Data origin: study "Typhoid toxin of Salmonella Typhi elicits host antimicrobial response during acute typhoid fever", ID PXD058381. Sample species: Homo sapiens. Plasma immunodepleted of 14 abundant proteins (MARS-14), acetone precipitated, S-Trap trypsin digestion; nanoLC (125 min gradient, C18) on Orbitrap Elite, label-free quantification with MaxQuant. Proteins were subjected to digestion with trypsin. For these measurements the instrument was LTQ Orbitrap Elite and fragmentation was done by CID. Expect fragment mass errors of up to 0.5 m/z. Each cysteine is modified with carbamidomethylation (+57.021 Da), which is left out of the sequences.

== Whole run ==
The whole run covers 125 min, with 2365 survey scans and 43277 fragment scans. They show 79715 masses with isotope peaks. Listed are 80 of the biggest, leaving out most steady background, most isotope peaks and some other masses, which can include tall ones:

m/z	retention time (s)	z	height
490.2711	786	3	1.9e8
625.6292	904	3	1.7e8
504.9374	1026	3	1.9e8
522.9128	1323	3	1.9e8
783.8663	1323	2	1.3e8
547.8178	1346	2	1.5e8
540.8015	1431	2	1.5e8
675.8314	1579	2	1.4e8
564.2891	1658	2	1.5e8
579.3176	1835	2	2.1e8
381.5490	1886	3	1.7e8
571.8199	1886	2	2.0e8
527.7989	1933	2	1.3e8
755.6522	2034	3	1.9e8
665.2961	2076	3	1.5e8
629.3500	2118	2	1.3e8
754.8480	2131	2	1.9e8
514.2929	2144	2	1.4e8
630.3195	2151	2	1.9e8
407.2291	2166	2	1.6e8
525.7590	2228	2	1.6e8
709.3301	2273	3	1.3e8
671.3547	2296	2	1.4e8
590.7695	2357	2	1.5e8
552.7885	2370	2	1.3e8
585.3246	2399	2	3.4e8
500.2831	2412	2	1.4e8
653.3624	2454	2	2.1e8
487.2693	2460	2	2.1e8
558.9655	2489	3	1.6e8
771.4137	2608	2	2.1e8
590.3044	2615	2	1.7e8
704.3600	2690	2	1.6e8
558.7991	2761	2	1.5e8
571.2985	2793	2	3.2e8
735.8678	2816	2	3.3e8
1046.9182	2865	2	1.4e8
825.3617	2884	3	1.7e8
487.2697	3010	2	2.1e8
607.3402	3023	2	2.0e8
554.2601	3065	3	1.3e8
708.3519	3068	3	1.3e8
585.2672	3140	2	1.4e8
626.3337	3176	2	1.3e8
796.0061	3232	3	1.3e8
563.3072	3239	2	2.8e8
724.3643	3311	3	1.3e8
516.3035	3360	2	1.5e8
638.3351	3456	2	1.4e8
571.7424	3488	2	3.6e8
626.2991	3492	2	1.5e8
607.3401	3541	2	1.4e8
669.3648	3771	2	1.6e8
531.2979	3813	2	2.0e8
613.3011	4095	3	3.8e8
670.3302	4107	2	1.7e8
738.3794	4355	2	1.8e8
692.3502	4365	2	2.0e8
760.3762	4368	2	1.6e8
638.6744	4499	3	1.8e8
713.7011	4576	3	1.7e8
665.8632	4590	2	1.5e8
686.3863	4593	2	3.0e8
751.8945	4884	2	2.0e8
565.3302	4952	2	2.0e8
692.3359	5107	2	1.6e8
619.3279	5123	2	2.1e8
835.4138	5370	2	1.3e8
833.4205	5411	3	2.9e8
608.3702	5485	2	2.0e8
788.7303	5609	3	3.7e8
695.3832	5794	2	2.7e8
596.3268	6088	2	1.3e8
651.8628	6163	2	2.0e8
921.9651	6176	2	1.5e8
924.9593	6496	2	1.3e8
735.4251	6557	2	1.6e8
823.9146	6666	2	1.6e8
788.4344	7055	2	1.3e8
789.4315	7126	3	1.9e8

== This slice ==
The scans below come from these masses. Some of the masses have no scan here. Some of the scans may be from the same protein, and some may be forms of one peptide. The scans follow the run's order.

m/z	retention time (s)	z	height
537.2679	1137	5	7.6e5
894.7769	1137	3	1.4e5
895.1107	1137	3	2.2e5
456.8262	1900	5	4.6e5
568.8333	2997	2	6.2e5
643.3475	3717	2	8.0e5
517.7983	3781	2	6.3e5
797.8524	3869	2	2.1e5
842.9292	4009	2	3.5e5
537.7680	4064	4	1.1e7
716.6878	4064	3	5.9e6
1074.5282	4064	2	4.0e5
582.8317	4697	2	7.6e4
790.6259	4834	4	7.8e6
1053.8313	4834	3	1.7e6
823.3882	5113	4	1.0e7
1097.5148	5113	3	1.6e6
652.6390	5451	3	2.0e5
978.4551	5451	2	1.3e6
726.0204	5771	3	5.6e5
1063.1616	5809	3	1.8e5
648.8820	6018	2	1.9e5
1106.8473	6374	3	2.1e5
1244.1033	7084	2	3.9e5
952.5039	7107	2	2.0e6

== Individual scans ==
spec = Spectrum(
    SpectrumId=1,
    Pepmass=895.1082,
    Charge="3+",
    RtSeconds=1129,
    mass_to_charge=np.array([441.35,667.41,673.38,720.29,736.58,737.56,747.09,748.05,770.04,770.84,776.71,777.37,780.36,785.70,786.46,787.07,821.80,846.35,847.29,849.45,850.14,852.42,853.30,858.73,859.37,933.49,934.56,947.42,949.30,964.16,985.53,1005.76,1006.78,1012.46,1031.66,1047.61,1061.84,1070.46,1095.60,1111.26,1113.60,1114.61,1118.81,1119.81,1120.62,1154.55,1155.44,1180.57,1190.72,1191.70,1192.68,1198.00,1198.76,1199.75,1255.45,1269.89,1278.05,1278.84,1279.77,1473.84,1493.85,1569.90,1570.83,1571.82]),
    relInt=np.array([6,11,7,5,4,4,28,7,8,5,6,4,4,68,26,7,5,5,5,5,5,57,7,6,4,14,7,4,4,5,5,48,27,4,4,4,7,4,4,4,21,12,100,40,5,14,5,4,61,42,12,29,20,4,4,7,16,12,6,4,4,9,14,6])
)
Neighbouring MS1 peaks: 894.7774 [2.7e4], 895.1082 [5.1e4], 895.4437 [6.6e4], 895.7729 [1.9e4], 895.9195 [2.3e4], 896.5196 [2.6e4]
Assigned peaks: 667.41 -> y5 | 780.36 -> y6 +L | 1473.84 -> y13 | 1570.83 -> y14 +P | 785.70 -> y14^2 | 850.14 -> y15^2 +K | 1005.76 -> y18^2 +PSQ | 1118.81 -> y20^2 +PE | 1154.55 -> y21^2 +A | 1198.00 -> y22^2 +S | 1278.05 -> y23^2 +C | 852.42 -> y23^3 | 673.38 -> b6 | 985.53 -> b9 +PSQ | 1113.60 -> b10 +K | 747.09 -> b14^2 | 1190.72 -> b22^2 | 1095.60 -> b10-18 | 1114.61 -> b10 M+1
Suggested sequence: KCSAPEPSQKPPGKPCPGLAYEQ(deam)R
Probability: 95%
Other contenders: -
From: Properdin (CFP, P27918)

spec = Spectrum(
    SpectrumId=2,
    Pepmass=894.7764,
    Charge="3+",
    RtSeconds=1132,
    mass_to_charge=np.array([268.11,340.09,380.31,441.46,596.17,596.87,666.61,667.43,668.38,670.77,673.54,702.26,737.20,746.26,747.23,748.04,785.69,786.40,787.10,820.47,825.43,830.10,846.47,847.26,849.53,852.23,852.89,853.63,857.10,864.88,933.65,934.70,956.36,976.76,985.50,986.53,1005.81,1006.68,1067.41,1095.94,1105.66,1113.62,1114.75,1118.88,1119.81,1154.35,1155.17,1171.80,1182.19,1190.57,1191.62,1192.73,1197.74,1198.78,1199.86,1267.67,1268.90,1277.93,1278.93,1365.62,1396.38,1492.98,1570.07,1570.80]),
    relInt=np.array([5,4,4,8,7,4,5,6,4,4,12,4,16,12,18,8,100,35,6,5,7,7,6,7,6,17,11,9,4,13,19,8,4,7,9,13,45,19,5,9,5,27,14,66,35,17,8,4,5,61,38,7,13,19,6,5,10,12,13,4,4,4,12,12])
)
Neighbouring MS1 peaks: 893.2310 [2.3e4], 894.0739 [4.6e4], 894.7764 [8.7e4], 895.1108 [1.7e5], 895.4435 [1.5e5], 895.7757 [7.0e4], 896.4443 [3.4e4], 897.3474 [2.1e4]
Against scan 1, the neutral mass is about 1.00 Da lighter. Shared peaks include scan 1's b14^2, y14^2, y18^2, y20^2, y21^2, y22^2, y23^2 and y23^3.
Assigned peaks: 666.61 -> y5 | 933.65 -> y8 +PGL | 1190.57 -> y10 +PC | 596.17 -> y10^2 | 737.20 -> y13^2 +PGK | 1570.07 -> y14 +P | 785.69 -> y14^2 | 849.53 -> y15^2 +K | 1005.81 -> y18^2 +PSQ | 1118.88 -> y20^2 +PE | 746.26 -> y20^3 | 1154.35 -> y21^2 +A | 1197.74 -> y22^2 +S | 1277.93 -> y23^2 +C | 852.23 -> y23^3 | 673.54 -> b6 | 985.50 -> b9 +PSQ | 1113.62 -> b10 +K | 1492.98 -> b14 | 747.23 -> b14^2 | 1268.90 -> y23-18^2 | 786.40 -> b15-18^2 | 934.70 -> y8 M+1 | 1114.75 -> b10 M+1 | 1191.62 -> y10 M+1
Suggested sequence: KCSAPEPSQKPPGKPCPGLAYEQR
Probability: 99%
Other contenders: -
From: Properdin (CFP, P27918)

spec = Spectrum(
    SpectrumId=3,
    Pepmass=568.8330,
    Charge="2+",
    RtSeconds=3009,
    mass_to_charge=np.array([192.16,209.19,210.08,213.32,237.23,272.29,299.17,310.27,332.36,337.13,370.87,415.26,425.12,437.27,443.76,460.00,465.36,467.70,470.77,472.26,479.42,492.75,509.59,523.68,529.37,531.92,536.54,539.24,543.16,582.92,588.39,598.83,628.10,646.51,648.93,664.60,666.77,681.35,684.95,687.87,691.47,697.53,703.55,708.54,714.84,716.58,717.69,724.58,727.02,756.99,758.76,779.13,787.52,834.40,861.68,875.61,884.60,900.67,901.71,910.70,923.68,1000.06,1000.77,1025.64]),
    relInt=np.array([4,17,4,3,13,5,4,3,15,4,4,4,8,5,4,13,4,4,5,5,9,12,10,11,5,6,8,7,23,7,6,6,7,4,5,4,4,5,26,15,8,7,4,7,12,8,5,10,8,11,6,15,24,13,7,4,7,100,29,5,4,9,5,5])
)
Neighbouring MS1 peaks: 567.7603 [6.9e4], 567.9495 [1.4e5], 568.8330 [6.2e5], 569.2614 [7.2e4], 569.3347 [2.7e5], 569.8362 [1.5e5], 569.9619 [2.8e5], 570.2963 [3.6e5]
Assigned peaks: 716.58 -> y7 | 787.52 -> y8 +A | 900.67 -> y9 +L | 237.23 -> b2 +HV | 332.36 -> b3-18 | 209.19 -> a2 | 717.69 -> y7 M+1 | 901.71 -> y9 M+1
Suggested sequence: HVLAAWALGAK
Probability: 95%
Other contenders: -
From: Dopamine beta-hydroxylase (DBH, P09172)

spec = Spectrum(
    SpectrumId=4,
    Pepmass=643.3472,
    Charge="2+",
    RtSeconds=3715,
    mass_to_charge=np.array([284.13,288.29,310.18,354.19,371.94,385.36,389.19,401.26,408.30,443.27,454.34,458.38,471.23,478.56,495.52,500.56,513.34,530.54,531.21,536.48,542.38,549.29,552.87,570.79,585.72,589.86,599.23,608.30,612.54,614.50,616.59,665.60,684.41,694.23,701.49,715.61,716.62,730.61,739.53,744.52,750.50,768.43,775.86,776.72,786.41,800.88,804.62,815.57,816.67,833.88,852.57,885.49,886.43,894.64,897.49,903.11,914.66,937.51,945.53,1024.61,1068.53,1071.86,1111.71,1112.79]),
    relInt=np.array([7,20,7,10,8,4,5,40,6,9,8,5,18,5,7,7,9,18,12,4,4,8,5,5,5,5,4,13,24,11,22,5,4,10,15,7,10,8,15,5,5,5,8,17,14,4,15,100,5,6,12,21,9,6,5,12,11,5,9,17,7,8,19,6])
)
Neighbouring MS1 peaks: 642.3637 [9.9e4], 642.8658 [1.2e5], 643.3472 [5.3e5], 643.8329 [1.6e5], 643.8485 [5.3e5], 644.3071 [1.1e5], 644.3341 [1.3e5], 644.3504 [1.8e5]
Assigned peaks: 288.29 -> y2 +LR | 401.26 -> y3 +L | 500.56 -> y4 +V | 614.50 -> y6 +GG | 701.49 -> y7 +S | 815.57 -> y8 +N | 408.30 -> y8^2 | 914.66 -> y9 +V | 471.23 -> b4 | 786.41 -> b8 | 885.49 -> b9 +V | 1111.71 -> b11 +LL | 684.41 -> y7-17 | 354.19 -> b3-18 | 454.34 -> b4-17 | 768.43 -> b8-18 | 443.27 -> a4 | 816.67 -> y8 M+1 | 886.43 -> b9 M+1 | 1112.79 -> b11 M+1
Suggested sequence: (fo)-TNQVNSGGVLLR
Probability: 80%
Other contenders: -
From: Complement C1q subcomponent subunit C (C1QC, P02747), if the peptide is right

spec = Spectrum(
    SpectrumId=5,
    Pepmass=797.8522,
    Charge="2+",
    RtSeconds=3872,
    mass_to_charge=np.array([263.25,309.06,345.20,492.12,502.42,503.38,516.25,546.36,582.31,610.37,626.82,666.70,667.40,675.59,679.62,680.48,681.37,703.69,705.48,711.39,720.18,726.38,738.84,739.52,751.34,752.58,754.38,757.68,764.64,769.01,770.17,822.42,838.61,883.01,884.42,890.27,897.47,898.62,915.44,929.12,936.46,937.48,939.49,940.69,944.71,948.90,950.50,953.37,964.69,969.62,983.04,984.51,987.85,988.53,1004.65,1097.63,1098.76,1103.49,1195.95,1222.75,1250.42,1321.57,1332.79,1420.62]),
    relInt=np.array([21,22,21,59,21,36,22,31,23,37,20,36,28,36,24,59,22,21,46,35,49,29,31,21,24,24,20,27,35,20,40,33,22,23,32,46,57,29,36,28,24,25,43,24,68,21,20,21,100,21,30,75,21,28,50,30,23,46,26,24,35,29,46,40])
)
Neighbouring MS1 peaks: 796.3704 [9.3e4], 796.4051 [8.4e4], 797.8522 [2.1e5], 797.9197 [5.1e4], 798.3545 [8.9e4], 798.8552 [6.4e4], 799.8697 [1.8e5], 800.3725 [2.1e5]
Assigned peaks: 345.20 -> y3 +AVR | 492.12 -> y4 +F | 705.48 -> y7 +GGV | 964.69 -> y10 +GDS | 626.82 -> y12^2 +CQ | 720.18 -> y14^2 +DA | 503.38 -> b4 | 890.27 -> b8 | 1004.65 -> b10 +GG | 1103.49 -> b11 +V | 1250.42 -> b12 +F | 1321.57 -> b13 +A | 1420.62 -> b14 +V
Suggested sequence: (fo)-QDACQGDSGGVFAVR
Probability: 90%
Other contenders: -
From: Complement C1r subcomponent (C1R, P00736)

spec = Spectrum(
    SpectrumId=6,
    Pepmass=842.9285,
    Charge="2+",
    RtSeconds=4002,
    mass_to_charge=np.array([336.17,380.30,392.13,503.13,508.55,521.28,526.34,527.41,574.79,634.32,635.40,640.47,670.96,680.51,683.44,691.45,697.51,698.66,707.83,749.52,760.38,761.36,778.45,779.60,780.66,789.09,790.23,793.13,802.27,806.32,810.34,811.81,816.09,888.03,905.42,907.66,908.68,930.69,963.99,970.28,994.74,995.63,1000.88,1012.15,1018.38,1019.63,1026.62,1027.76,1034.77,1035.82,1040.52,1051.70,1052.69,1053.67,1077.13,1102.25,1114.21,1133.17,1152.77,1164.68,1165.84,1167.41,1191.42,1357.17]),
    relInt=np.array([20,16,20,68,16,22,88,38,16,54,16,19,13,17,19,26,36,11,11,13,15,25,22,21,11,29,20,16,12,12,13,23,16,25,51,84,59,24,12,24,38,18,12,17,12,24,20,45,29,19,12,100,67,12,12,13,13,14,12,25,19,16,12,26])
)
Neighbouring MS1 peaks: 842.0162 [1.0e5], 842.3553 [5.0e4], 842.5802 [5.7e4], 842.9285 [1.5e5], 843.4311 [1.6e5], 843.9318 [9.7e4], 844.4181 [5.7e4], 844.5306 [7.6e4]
Assigned peaks: 526.34 -> y5 | 640.47 -> y6 +N | 697.51 -> y7 +G | 907.66 -> y9 +PL | 994.74 -> y10 +S | 1051.70 -> y11 +G | 1164.68 -> y12 +L | 336.17 -> b2 +(fo)-FC | 521.28 -> b4 +GQ | 634.32 -> b5 +L | 691.45 -> b6 +G | 778.45 -> b7 +S | 680.51 -> y7-17 | 760.38 -> b7-18 | 761.36 -> b7-17 | 527.41 -> y5 M+1 | 635.40 -> b5 M+1 | 698.66 -> y7 M+1 | 908.68 -> y9 M+1 | 995.63 -> y10 M+1 | 1052.69 -> y11 M+1 | 1165.84 -> y12 M+1
Suggested sequence: (fo)-FCGQLGSPLGNPPGKK
Probability: 85%
Other contenders: -
From: Complement C1r subcomponent (C1R, P00736)

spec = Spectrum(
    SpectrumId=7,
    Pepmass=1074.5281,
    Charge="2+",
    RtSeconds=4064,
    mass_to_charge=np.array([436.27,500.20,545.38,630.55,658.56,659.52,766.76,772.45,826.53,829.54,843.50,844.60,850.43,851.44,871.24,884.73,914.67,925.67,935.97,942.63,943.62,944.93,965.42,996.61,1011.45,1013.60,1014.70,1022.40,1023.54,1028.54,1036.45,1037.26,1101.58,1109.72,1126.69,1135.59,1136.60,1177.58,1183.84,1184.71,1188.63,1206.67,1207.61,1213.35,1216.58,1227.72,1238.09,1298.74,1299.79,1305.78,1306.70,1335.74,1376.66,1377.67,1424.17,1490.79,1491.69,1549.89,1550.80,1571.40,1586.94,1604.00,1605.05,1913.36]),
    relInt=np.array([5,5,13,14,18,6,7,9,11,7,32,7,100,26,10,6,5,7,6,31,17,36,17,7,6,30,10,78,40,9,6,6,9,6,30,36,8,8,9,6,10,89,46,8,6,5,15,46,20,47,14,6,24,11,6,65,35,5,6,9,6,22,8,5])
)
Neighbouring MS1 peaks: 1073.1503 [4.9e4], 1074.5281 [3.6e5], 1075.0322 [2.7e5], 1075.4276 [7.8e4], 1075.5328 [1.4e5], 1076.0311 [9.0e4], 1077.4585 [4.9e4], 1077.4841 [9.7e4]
Assigned peaks: 436.27 -> y3 +TCR | 850.43 -> y7 | 965.42 -> y8 +D | 1022.40 -> y9 +G | 1135.59 -> y10 +L | 1206.67 -> y11 +A | 1305.78 -> y12 +V | 1376.66 -> y13 +A | 1490.79 -> y14 +N | 1604.00 -> y15 +L | 871.24 -> y16^2 +H | 944.93 -> y17^2 +F | 545.38 -> b4 | 658.56 -> b5 +L | 772.45 -> b6 +N | 843.50 -> b7 +A | 942.63 -> b8 +V | 1013.60 -> b9 +A | 1126.69 -> b10 +L | 1183.84 -> b11 +G | 1298.74 -> b12 +D | 1549.89 -> b15 +GGH | 1188.63 -> y11-18 | 1586.94 -> y15-17 | 826.53 -> b7-17 | 925.67 -> b8-17 | 996.61 -> b9-17 | 1109.72 -> b10-17 | 630.55 -> a5 | 914.67 -> a8 | 659.52 -> b5 M+1 | 844.60 -> b7 M+1 | 851.44 -> y7 M+1 | 943.62 -> b8 M+1 | 1014.70 -> b9 M+1 | 1023.54 -> y9 M+1 | 1136.60 -> y10 M+1 | 1184.71 -> b11 M+1 | 1207.61 -> y11 M+1 | 1299.79 -> b12 M+1 | 1306.70 -> y12 M+1 | 1377.67 -> y13 M+1 | 1491.69 -> y14 M+1 | 1550.80 -> b15 M+1 | 1605.05 -> y15 M+1
Suggested sequence: IFFHLNAVALGDGGHYTCR
Probability: 99%
Other contenders: -
From: Alpha-1B-glycoprotein (A1BG, P04217)

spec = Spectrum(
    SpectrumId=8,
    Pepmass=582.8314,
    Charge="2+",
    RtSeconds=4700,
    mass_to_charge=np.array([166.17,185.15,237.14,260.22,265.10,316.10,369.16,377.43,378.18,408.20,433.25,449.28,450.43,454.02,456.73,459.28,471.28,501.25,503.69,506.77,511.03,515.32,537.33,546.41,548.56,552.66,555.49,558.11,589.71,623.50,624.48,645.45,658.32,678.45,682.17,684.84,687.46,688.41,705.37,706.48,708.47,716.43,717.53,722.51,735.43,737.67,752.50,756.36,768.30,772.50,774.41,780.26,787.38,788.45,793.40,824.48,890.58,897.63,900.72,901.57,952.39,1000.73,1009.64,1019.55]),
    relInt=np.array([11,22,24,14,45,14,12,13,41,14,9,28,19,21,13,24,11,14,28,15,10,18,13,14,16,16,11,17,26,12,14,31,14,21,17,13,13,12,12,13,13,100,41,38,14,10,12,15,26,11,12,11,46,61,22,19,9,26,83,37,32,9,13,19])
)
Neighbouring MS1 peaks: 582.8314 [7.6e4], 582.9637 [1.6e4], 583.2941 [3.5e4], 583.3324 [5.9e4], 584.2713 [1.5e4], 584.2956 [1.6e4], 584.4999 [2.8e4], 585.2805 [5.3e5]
Compared with scan 3, this peptide measures about 28.00 Da heavier. Recurring here: scan 3's y7, y8 and y9. Moved by the same mass: scan 3's b2 to 265.10.
Assigned peaks: 459.28 -> y5 | 645.45 -> y6 +W | 716.43 -> y7 +A | 787.38 -> y8 +A | 900.72 -> y9 +L | 166.17 -> b1 +(fo)-H | 265.10 -> b2 +V | 378.18 -> b3 +L | 449.28 -> b4 +A | 706.48 -> b6 +AW | 890.58 -> b8 +AL | 237.14 -> a2 | 717.53 -> y7 M+1 | 901.57 -> y9 M+1
Suggested sequence: (fo)-HVLAAWALGAK
Probability: 85%
Other contenders: -
From: Dopamine beta-hydroxylase (DBH, P09172)

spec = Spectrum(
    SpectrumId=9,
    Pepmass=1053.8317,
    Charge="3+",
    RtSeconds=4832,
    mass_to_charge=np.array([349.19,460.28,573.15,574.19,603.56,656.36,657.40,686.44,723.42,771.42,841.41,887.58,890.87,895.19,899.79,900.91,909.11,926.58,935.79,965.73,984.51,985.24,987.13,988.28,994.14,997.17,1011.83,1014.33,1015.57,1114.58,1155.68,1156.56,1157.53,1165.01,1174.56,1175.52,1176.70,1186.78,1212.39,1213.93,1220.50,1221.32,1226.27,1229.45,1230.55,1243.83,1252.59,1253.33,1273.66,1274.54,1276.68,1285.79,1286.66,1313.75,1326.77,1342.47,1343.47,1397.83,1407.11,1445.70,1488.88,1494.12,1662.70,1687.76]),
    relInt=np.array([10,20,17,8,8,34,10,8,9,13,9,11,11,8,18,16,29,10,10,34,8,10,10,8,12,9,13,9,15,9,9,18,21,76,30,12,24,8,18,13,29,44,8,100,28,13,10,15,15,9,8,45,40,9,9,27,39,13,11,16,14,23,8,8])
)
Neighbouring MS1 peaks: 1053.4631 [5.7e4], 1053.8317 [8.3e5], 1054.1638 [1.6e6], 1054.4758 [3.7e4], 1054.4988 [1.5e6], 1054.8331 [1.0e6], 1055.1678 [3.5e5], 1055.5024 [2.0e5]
Assigned peaks: 656.36 -> y5 | 771.42 -> y6 +D | 1014.33 -> y8 +QD | 1174.56 -> y9 +C | 1273.66 -> y10 +V | 1445.70 -> y12 +TA | 723.42 -> y12^2 | 909.11 -> y15^2 +HSF | 965.73 -> y16^2 +L | 1165.01 -> y20^2 | 1229.45 -> y21^2 +E | 1285.79 -> y22^2 +I | 1342.47 -> y23^2 +L | 895.19 -> y23^3 | 349.19 -> b3 +QGY | 1343.47 -> b12 | 1252.59 -> b22^2 | 1157.53 -> y9-17 | 1662.70 -> y14-17 | 1155.68 -> y20-18^2 | 1276.68 -> y22-18^2 | 460.28 -> b4-17 | 686.44 -> b6-17 | 1114.58 -> b10-17 | 984.51 -> b18-18^2 | 1243.83 -> b22-18^2 | 1326.77 -> b12-17 or y11-18 | 657.40 -> y5 M+1 | 1175.52 -> y9 M+1 | 1274.54 -> y10 M+1
Suggested sequence: QGYQLIEGNQVLHSFTAVCQDDGTWHR
Probability: 99%
Other contenders: -
From: Complement C1r subcomponent (C1R, P00736)

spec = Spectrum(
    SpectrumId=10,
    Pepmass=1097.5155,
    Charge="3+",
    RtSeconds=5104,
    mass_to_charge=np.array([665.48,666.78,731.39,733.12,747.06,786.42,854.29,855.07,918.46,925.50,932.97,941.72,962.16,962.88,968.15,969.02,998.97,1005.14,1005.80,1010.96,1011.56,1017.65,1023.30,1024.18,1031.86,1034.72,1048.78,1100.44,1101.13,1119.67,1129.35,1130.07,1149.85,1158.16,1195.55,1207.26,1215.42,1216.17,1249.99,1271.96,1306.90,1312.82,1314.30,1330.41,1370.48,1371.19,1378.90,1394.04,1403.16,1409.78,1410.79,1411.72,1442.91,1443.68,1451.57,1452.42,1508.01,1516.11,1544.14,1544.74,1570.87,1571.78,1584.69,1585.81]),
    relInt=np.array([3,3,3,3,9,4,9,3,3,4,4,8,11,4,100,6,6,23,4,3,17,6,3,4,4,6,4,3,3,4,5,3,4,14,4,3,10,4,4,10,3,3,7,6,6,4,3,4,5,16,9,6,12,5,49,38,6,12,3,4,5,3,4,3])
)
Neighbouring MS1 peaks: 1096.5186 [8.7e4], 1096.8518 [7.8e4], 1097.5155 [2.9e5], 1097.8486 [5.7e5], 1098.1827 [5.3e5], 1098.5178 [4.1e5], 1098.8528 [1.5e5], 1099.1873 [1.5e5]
Assigned peaks: 665.48 -> y6 | 1034.72 -> y9 +QLQ | 1409.78 -> y12 +PYD | 854.29 -> y14^2 +HC | 1215.42 -> y20^2 | 1271.96 -> y21^2 +I | 1516.11 -> y25^2 | 1584.69 -> b13 | 941.72 -> b15^2 +HC | 731.39 -> b6-18 | 1005.14 -> y25-18^3 or y25-17^3 | 1451.57 -> b23^2 or y24^2 | 1410.79 -> y12 M+1 | 1585.81 -> b13 M+1
Suggested sequence: FLEPFDIDDHQQVHCPYDQLQIYANGK
Probability: 99%
Other contenders: -
From: Complement C1r subcomponent (C1R, P00736)

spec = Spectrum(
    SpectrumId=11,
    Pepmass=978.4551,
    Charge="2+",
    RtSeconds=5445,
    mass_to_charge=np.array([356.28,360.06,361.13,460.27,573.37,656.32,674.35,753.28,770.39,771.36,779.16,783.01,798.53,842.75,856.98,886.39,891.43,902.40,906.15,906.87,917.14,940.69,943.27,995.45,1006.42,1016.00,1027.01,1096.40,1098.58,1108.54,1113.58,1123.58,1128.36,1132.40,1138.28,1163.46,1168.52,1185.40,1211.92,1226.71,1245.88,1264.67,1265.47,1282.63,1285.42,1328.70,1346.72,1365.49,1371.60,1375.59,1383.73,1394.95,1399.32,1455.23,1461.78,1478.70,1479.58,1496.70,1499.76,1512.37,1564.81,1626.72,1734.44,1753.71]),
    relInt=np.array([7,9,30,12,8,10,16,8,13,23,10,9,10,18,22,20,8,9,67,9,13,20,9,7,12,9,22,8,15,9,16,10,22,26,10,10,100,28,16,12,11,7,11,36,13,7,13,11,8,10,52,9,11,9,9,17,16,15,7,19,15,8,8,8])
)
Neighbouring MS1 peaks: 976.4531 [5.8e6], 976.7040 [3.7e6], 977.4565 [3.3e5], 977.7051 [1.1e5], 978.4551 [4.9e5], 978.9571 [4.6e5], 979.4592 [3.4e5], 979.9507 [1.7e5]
Assigned peaks: 886.39 -> y8 | 943.27 -> y9 +G | 1168.52 -> y11 +PQ | 1282.63 -> y12 +N | 1383.73 -> y13 +T | 1496.70 -> y14 +L | 798.53 -> y15^2 +V | 361.13 -> b3 +(fo)-FNA | 460.27 -> b4 +V | 573.37 -> b5 +L | 674.35 -> b6 +T | 1564.81 -> b14 | 753.28 -> y7-18 | 1264.67 -> y12-18 | 1478.70 -> y14-18 | 656.32 -> b6-18 | 770.39 -> b7-18 | 995.45 -> b9-18 | 771.36 -> y7 or b7-17 | 1479.58 -> y14-18 M+1
Suggested sequence: (fo)-FNAVLTNPQGDYDTSTGK
Probability: 85%
Other contenders: -
From: Complement C1q subcomponent subunit C (C1QC, P02747)

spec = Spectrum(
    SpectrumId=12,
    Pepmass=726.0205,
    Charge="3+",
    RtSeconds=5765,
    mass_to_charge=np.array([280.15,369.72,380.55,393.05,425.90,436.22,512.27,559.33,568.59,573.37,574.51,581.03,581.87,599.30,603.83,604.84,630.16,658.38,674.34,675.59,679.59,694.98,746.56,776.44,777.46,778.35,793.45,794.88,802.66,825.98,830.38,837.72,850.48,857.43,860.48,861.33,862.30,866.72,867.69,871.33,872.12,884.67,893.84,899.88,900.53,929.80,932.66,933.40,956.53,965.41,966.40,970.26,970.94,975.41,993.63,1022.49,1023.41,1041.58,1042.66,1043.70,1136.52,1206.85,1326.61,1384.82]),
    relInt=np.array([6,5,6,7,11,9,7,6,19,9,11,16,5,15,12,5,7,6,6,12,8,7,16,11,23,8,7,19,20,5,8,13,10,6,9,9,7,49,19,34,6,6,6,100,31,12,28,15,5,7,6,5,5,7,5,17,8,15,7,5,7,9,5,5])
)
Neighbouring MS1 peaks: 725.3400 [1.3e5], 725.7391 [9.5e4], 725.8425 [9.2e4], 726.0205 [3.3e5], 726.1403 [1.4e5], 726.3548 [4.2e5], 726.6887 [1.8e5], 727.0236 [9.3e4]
Compared with scan 7, the neutral mass is about 28.00 Da heavier. Recurring here: that scan's y7, y8 and y9. Shifted by that mass: scan 7's b4 to 573.37, b9 to 1041.58, b12 to 1326.61.
Assigned peaks: 599.30 -> y4 | 850.48 -> y7 +GGH | 425.90 -> y7^2 | 965.41 -> y8 +D | 1022.49 -> y9 +G | 568.59 -> y10^2 +L | 603.83 -> y11^2 +A | 802.66 -> y15^2 | 573.37 -> b4 | 1041.58 -> b9 | 1326.61 -> b12 +LGD | 776.44 -> y6-17 | 559.33 -> y10-18^2 | 658.38 -> a5 | 581.03 -> y16^3 or b16^3 | 871.33 -> b16^2 or y16^2 | 1023.41 -> y9 M+1 | 1042.66 -> b9 M+1
Suggested sequence: (fo)-IFFHLNAVALGDGGHYTCR
Probability: 70%
Other contenders: -
From: Alpha-1B-glycoprotein (A1BG, P04217), if the peptide is right

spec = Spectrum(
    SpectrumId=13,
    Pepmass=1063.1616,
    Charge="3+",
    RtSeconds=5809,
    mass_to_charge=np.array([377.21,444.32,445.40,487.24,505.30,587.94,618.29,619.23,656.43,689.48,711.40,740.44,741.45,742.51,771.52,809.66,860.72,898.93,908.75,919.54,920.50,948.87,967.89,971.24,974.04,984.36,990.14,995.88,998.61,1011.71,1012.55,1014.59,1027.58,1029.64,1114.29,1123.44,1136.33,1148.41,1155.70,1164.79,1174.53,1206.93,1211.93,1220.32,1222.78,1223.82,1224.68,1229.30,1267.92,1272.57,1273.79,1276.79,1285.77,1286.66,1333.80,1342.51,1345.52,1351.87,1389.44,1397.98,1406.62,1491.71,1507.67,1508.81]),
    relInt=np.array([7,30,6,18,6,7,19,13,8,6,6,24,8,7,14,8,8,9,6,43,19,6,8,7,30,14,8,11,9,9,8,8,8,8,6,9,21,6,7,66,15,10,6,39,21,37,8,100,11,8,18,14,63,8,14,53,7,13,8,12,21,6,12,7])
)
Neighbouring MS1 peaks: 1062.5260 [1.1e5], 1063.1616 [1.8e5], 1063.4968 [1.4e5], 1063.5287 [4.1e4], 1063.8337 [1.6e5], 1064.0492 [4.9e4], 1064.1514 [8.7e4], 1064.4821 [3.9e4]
Compared with scan 9, this peptide measures about 27.99 Da heavier. Shared peaks include scan 9's y5, y6, y9, y10, y20^2, y21^2, y22^2 and y23^2. Moved by the same mass: that scan's b3 to 377.21.
Assigned peaks: 656.43 -> y5 | 771.52 -> y6 +D | 1174.53 -> y9 +CQD | 587.94 -> y9^2 | 1273.79 -> y10 +V | 1136.33 -> y19^2 | 1164.79 -> y20^2 +G | 1229.30 -> y21^2 +E | 1285.77 -> y22^2 +I | 1342.51 -> y23^2 +L | 1406.62 -> y24^2 +Q | 377.21 -> b3 +(fo)-QGY | 505.30 -> b4 +Q | 618.29 -> b5 +L | 860.72 -> b7 +IE | 1155.70 -> y20-18^2 | 1220.32 -> y21-18^2 | 1276.79 -> y22-18^2 | 487.24 -> b4-18 | 1491.71 -> b13-17 | 998.61 -> b18-18^2
Suggested sequence: (fo)-QGYQLIEGNQVLHSFTAVCQDDGTWHR
Probability: 75%
Other contenders: -
From: Complement C1r subcomponent (C1R, P00736), if the peptide is right

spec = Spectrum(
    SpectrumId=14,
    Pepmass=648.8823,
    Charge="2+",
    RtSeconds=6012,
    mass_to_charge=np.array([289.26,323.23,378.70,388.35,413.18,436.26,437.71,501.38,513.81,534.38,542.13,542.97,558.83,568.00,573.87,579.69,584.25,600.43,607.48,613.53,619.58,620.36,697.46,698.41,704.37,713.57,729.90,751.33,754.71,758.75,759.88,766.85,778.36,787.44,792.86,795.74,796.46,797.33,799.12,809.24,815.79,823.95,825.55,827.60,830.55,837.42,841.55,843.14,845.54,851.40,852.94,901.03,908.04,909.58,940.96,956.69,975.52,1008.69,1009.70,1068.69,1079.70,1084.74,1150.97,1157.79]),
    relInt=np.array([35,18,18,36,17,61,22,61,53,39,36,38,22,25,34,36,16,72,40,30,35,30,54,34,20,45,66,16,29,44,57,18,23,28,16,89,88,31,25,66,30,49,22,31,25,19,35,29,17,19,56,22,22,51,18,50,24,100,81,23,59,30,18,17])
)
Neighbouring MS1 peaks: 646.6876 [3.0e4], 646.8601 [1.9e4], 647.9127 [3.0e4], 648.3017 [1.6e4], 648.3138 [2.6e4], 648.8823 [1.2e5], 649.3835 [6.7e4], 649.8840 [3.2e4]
Assigned peaks: 289.26 -> y3 +AAK | 388.35 -> y4 +V | 501.38 -> y5 +L | 600.43 -> y6 +V | 713.57 -> y7 +L | 841.55 -> y8 +Q | 956.69 -> y9 +D | 1084.74 -> y10 +Q | 542.97 -> y10^2 | 584.25 -> b5 | 697.46 -> b6 +L | 796.46 -> b7 +V | 909.58 -> b8 +L | 1008.69 -> b9 +V | 1079.70 -> b10 +A | 323.23 -> b3-18 | 797.33 -> b7 M+1 | 1009.70 -> b9 M+1
Suggested sequence: (fo)-ALQDQLVLVAAK
Probability: 80%
Other contenders: -
From: Angiotensinogen (AGT, P01019), if the peptide is right

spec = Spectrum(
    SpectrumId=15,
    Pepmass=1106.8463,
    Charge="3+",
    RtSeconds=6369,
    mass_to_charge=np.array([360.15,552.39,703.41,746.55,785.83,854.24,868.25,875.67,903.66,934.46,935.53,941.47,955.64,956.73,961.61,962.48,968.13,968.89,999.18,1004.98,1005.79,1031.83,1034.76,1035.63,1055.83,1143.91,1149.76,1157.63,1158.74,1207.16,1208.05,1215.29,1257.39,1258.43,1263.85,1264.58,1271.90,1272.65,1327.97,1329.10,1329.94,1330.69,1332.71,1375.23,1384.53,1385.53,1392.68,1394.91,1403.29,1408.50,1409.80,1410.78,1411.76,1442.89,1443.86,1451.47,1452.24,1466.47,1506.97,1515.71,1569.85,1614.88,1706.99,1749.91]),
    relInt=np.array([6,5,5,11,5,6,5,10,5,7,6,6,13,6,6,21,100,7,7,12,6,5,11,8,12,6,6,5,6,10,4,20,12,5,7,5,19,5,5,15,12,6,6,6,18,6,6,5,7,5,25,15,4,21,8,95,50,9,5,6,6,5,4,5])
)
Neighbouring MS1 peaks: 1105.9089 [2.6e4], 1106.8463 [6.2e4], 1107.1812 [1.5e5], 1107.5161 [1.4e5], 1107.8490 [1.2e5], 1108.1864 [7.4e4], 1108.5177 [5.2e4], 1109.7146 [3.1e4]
Against scan 10, the neutral mass is about 27.99 Da heavier. The peaks in common include that scan's y9, y12, y20^2, y21^2 and y25^2. Shifted by that mass, divided by the ion's charge: that scan's b15^2 to 955.64.
Assigned peaks: 552.39 -> y5 | 1034.76 -> y9 | 1149.76 -> y10 +D | 1409.80 -> y12 +PY | 1569.85 -> y13 +C | 903.66 -> y15^2 +VH | 1157.63 -> y19^2 | 1215.29 -> y20^2 +D | 1271.90 -> y21^2 +I | 1329.10 -> y22^2 +D | 1451.47 -> y24^2 +PF | 1515.71 -> y25^2 +E | 1257.39 -> b10 | 1749.91 -> b14 | 875.67 -> b14^2 | 955.64 -> b15^2 +C | 1207.16 -> b19^2 | 1384.53 -> b22^2 +LQI | 1392.68 -> y12-17 | 1004.98 -> y25-18^3 | 1375.23 -> b22-18^2 | 1035.63 -> y9 M+1 | 1258.43 -> b10 M+1 | 1410.78 -> y12 M+1
Suggested sequence: (fo)-FLEPFDIDDHQQVHCPYDQLQIYANGK
Probability: 80%
Other contenders: -
From: Complement C1r subcomponent (C1R, P00736), if the peptide is right

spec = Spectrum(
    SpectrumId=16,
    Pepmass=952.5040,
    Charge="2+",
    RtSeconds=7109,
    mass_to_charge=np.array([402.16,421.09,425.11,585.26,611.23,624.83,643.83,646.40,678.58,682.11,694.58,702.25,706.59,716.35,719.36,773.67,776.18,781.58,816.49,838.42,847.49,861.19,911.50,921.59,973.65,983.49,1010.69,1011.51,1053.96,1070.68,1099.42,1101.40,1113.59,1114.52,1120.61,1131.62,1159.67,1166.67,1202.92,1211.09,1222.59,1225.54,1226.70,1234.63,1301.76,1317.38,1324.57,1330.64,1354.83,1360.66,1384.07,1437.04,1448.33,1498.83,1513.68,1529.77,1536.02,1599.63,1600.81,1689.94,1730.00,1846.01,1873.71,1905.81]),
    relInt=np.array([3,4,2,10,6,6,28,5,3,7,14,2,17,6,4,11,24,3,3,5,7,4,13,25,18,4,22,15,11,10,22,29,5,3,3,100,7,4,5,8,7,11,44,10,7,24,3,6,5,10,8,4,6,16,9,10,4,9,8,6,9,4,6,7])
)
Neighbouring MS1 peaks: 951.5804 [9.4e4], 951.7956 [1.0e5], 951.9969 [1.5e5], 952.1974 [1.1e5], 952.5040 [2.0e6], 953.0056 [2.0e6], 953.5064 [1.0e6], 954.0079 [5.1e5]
Assigned peaks: 678.58 -> y5 | 921.59 -> y8 +SGV | 1131.62 -> y10 +PL | 1301.76 -> y12 +VA | 983.49 -> b9 | 1070.68 -> b10 +S | 1226.70 -> b12 +GV | 1730.00 -> b16 | 816.49 -> y7-18 | 585.26 -> b5-18
Suggested sequence: (fo)-VTLTCVAPLSGVDFQLR
Probability: 90%
Other contenders: -
From: Alpha-1B-glycoprotein (A1BG, P04217)

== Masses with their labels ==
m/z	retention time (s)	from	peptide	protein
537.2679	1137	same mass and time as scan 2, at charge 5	KCSAPEPSQKPPGKPCPGLAYEQR	CFP
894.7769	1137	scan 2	KCSAPEPSQKPPGKPCPGLAYEQR	CFP
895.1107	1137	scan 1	KCSAPEPSQKPPGKPCPGLAYEQ(deam)R	CFP
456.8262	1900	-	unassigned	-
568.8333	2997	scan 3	HVLAAWALGAK	DBH
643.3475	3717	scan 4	(fo)-TNQVNSGGVLLR (uncertain)	C1QC, if the peptide is right
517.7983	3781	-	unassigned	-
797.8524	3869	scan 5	(fo)-QDACQGDSGGVFAVR	C1R
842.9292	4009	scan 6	(fo)-FCGQLGSPLGNPPGKK	C1R
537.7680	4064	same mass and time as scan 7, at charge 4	IFFHLNAVALGDGGHYTCR	A1BG
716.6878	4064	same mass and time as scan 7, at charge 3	IFFHLNAVALGDGGHYTCR	A1BG
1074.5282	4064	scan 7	IFFHLNAVALGDGGHYTCR	A1BG
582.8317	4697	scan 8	(fo)-HVLAAWALGAK	DBH
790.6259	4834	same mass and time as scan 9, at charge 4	QGYQLIEGNQVLHSFTAVCQDDGTWHR	C1R
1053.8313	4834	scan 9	QGYQLIEGNQVLHSFTAVCQDDGTWHR	C1R
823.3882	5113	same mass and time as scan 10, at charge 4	FLEPFDIDDHQQVHCPYDQLQIYANGK	C1R
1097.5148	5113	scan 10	FLEPFDIDDHQQVHCPYDQLQIYANGK	C1R
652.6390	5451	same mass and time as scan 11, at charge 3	(fo)-FNAVLTNPQGDYDTSTGK	C1QC
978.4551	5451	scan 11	(fo)-FNAVLTNPQGDYDTSTGK	C1QC
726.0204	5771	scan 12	(fo)-IFFHLNAVALGDGGHYTCR (uncertain)	A1BG, if the peptide is right
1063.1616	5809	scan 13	(fo)-QGYQLIEGNQVLHSFTAVCQDDGTWHR (uncertain)	C1R, if the peptide is right
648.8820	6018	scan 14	(fo)-ALQDQLVLVAAK (uncertain)	AGT, if the peptide is right
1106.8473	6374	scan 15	(fo)-FLEPFDIDDHQQVHCPYDQLQIYANGK (uncertain)	C1R, if the peptide is right
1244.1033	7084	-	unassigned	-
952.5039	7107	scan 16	(fo)-VTLTCVAPLSGVDFQLR	A1BG

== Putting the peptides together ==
- Scans 5, 6, 9 and 10: 4 peptides of Complement C1r subcomponent (C1R, P00736). These scans cover residues 88-103, 236-262, 340-366 and 647-661 of its 705 residues. Scans 13 and 15 may belong here too.
- Scans 7 and 16: 2 peptides of Alpha-1B-glycoprotein (A1BG, P04217). These scans cover residues 228-244 and 262-280 of its 495 residues. Scan 12 may belong here too.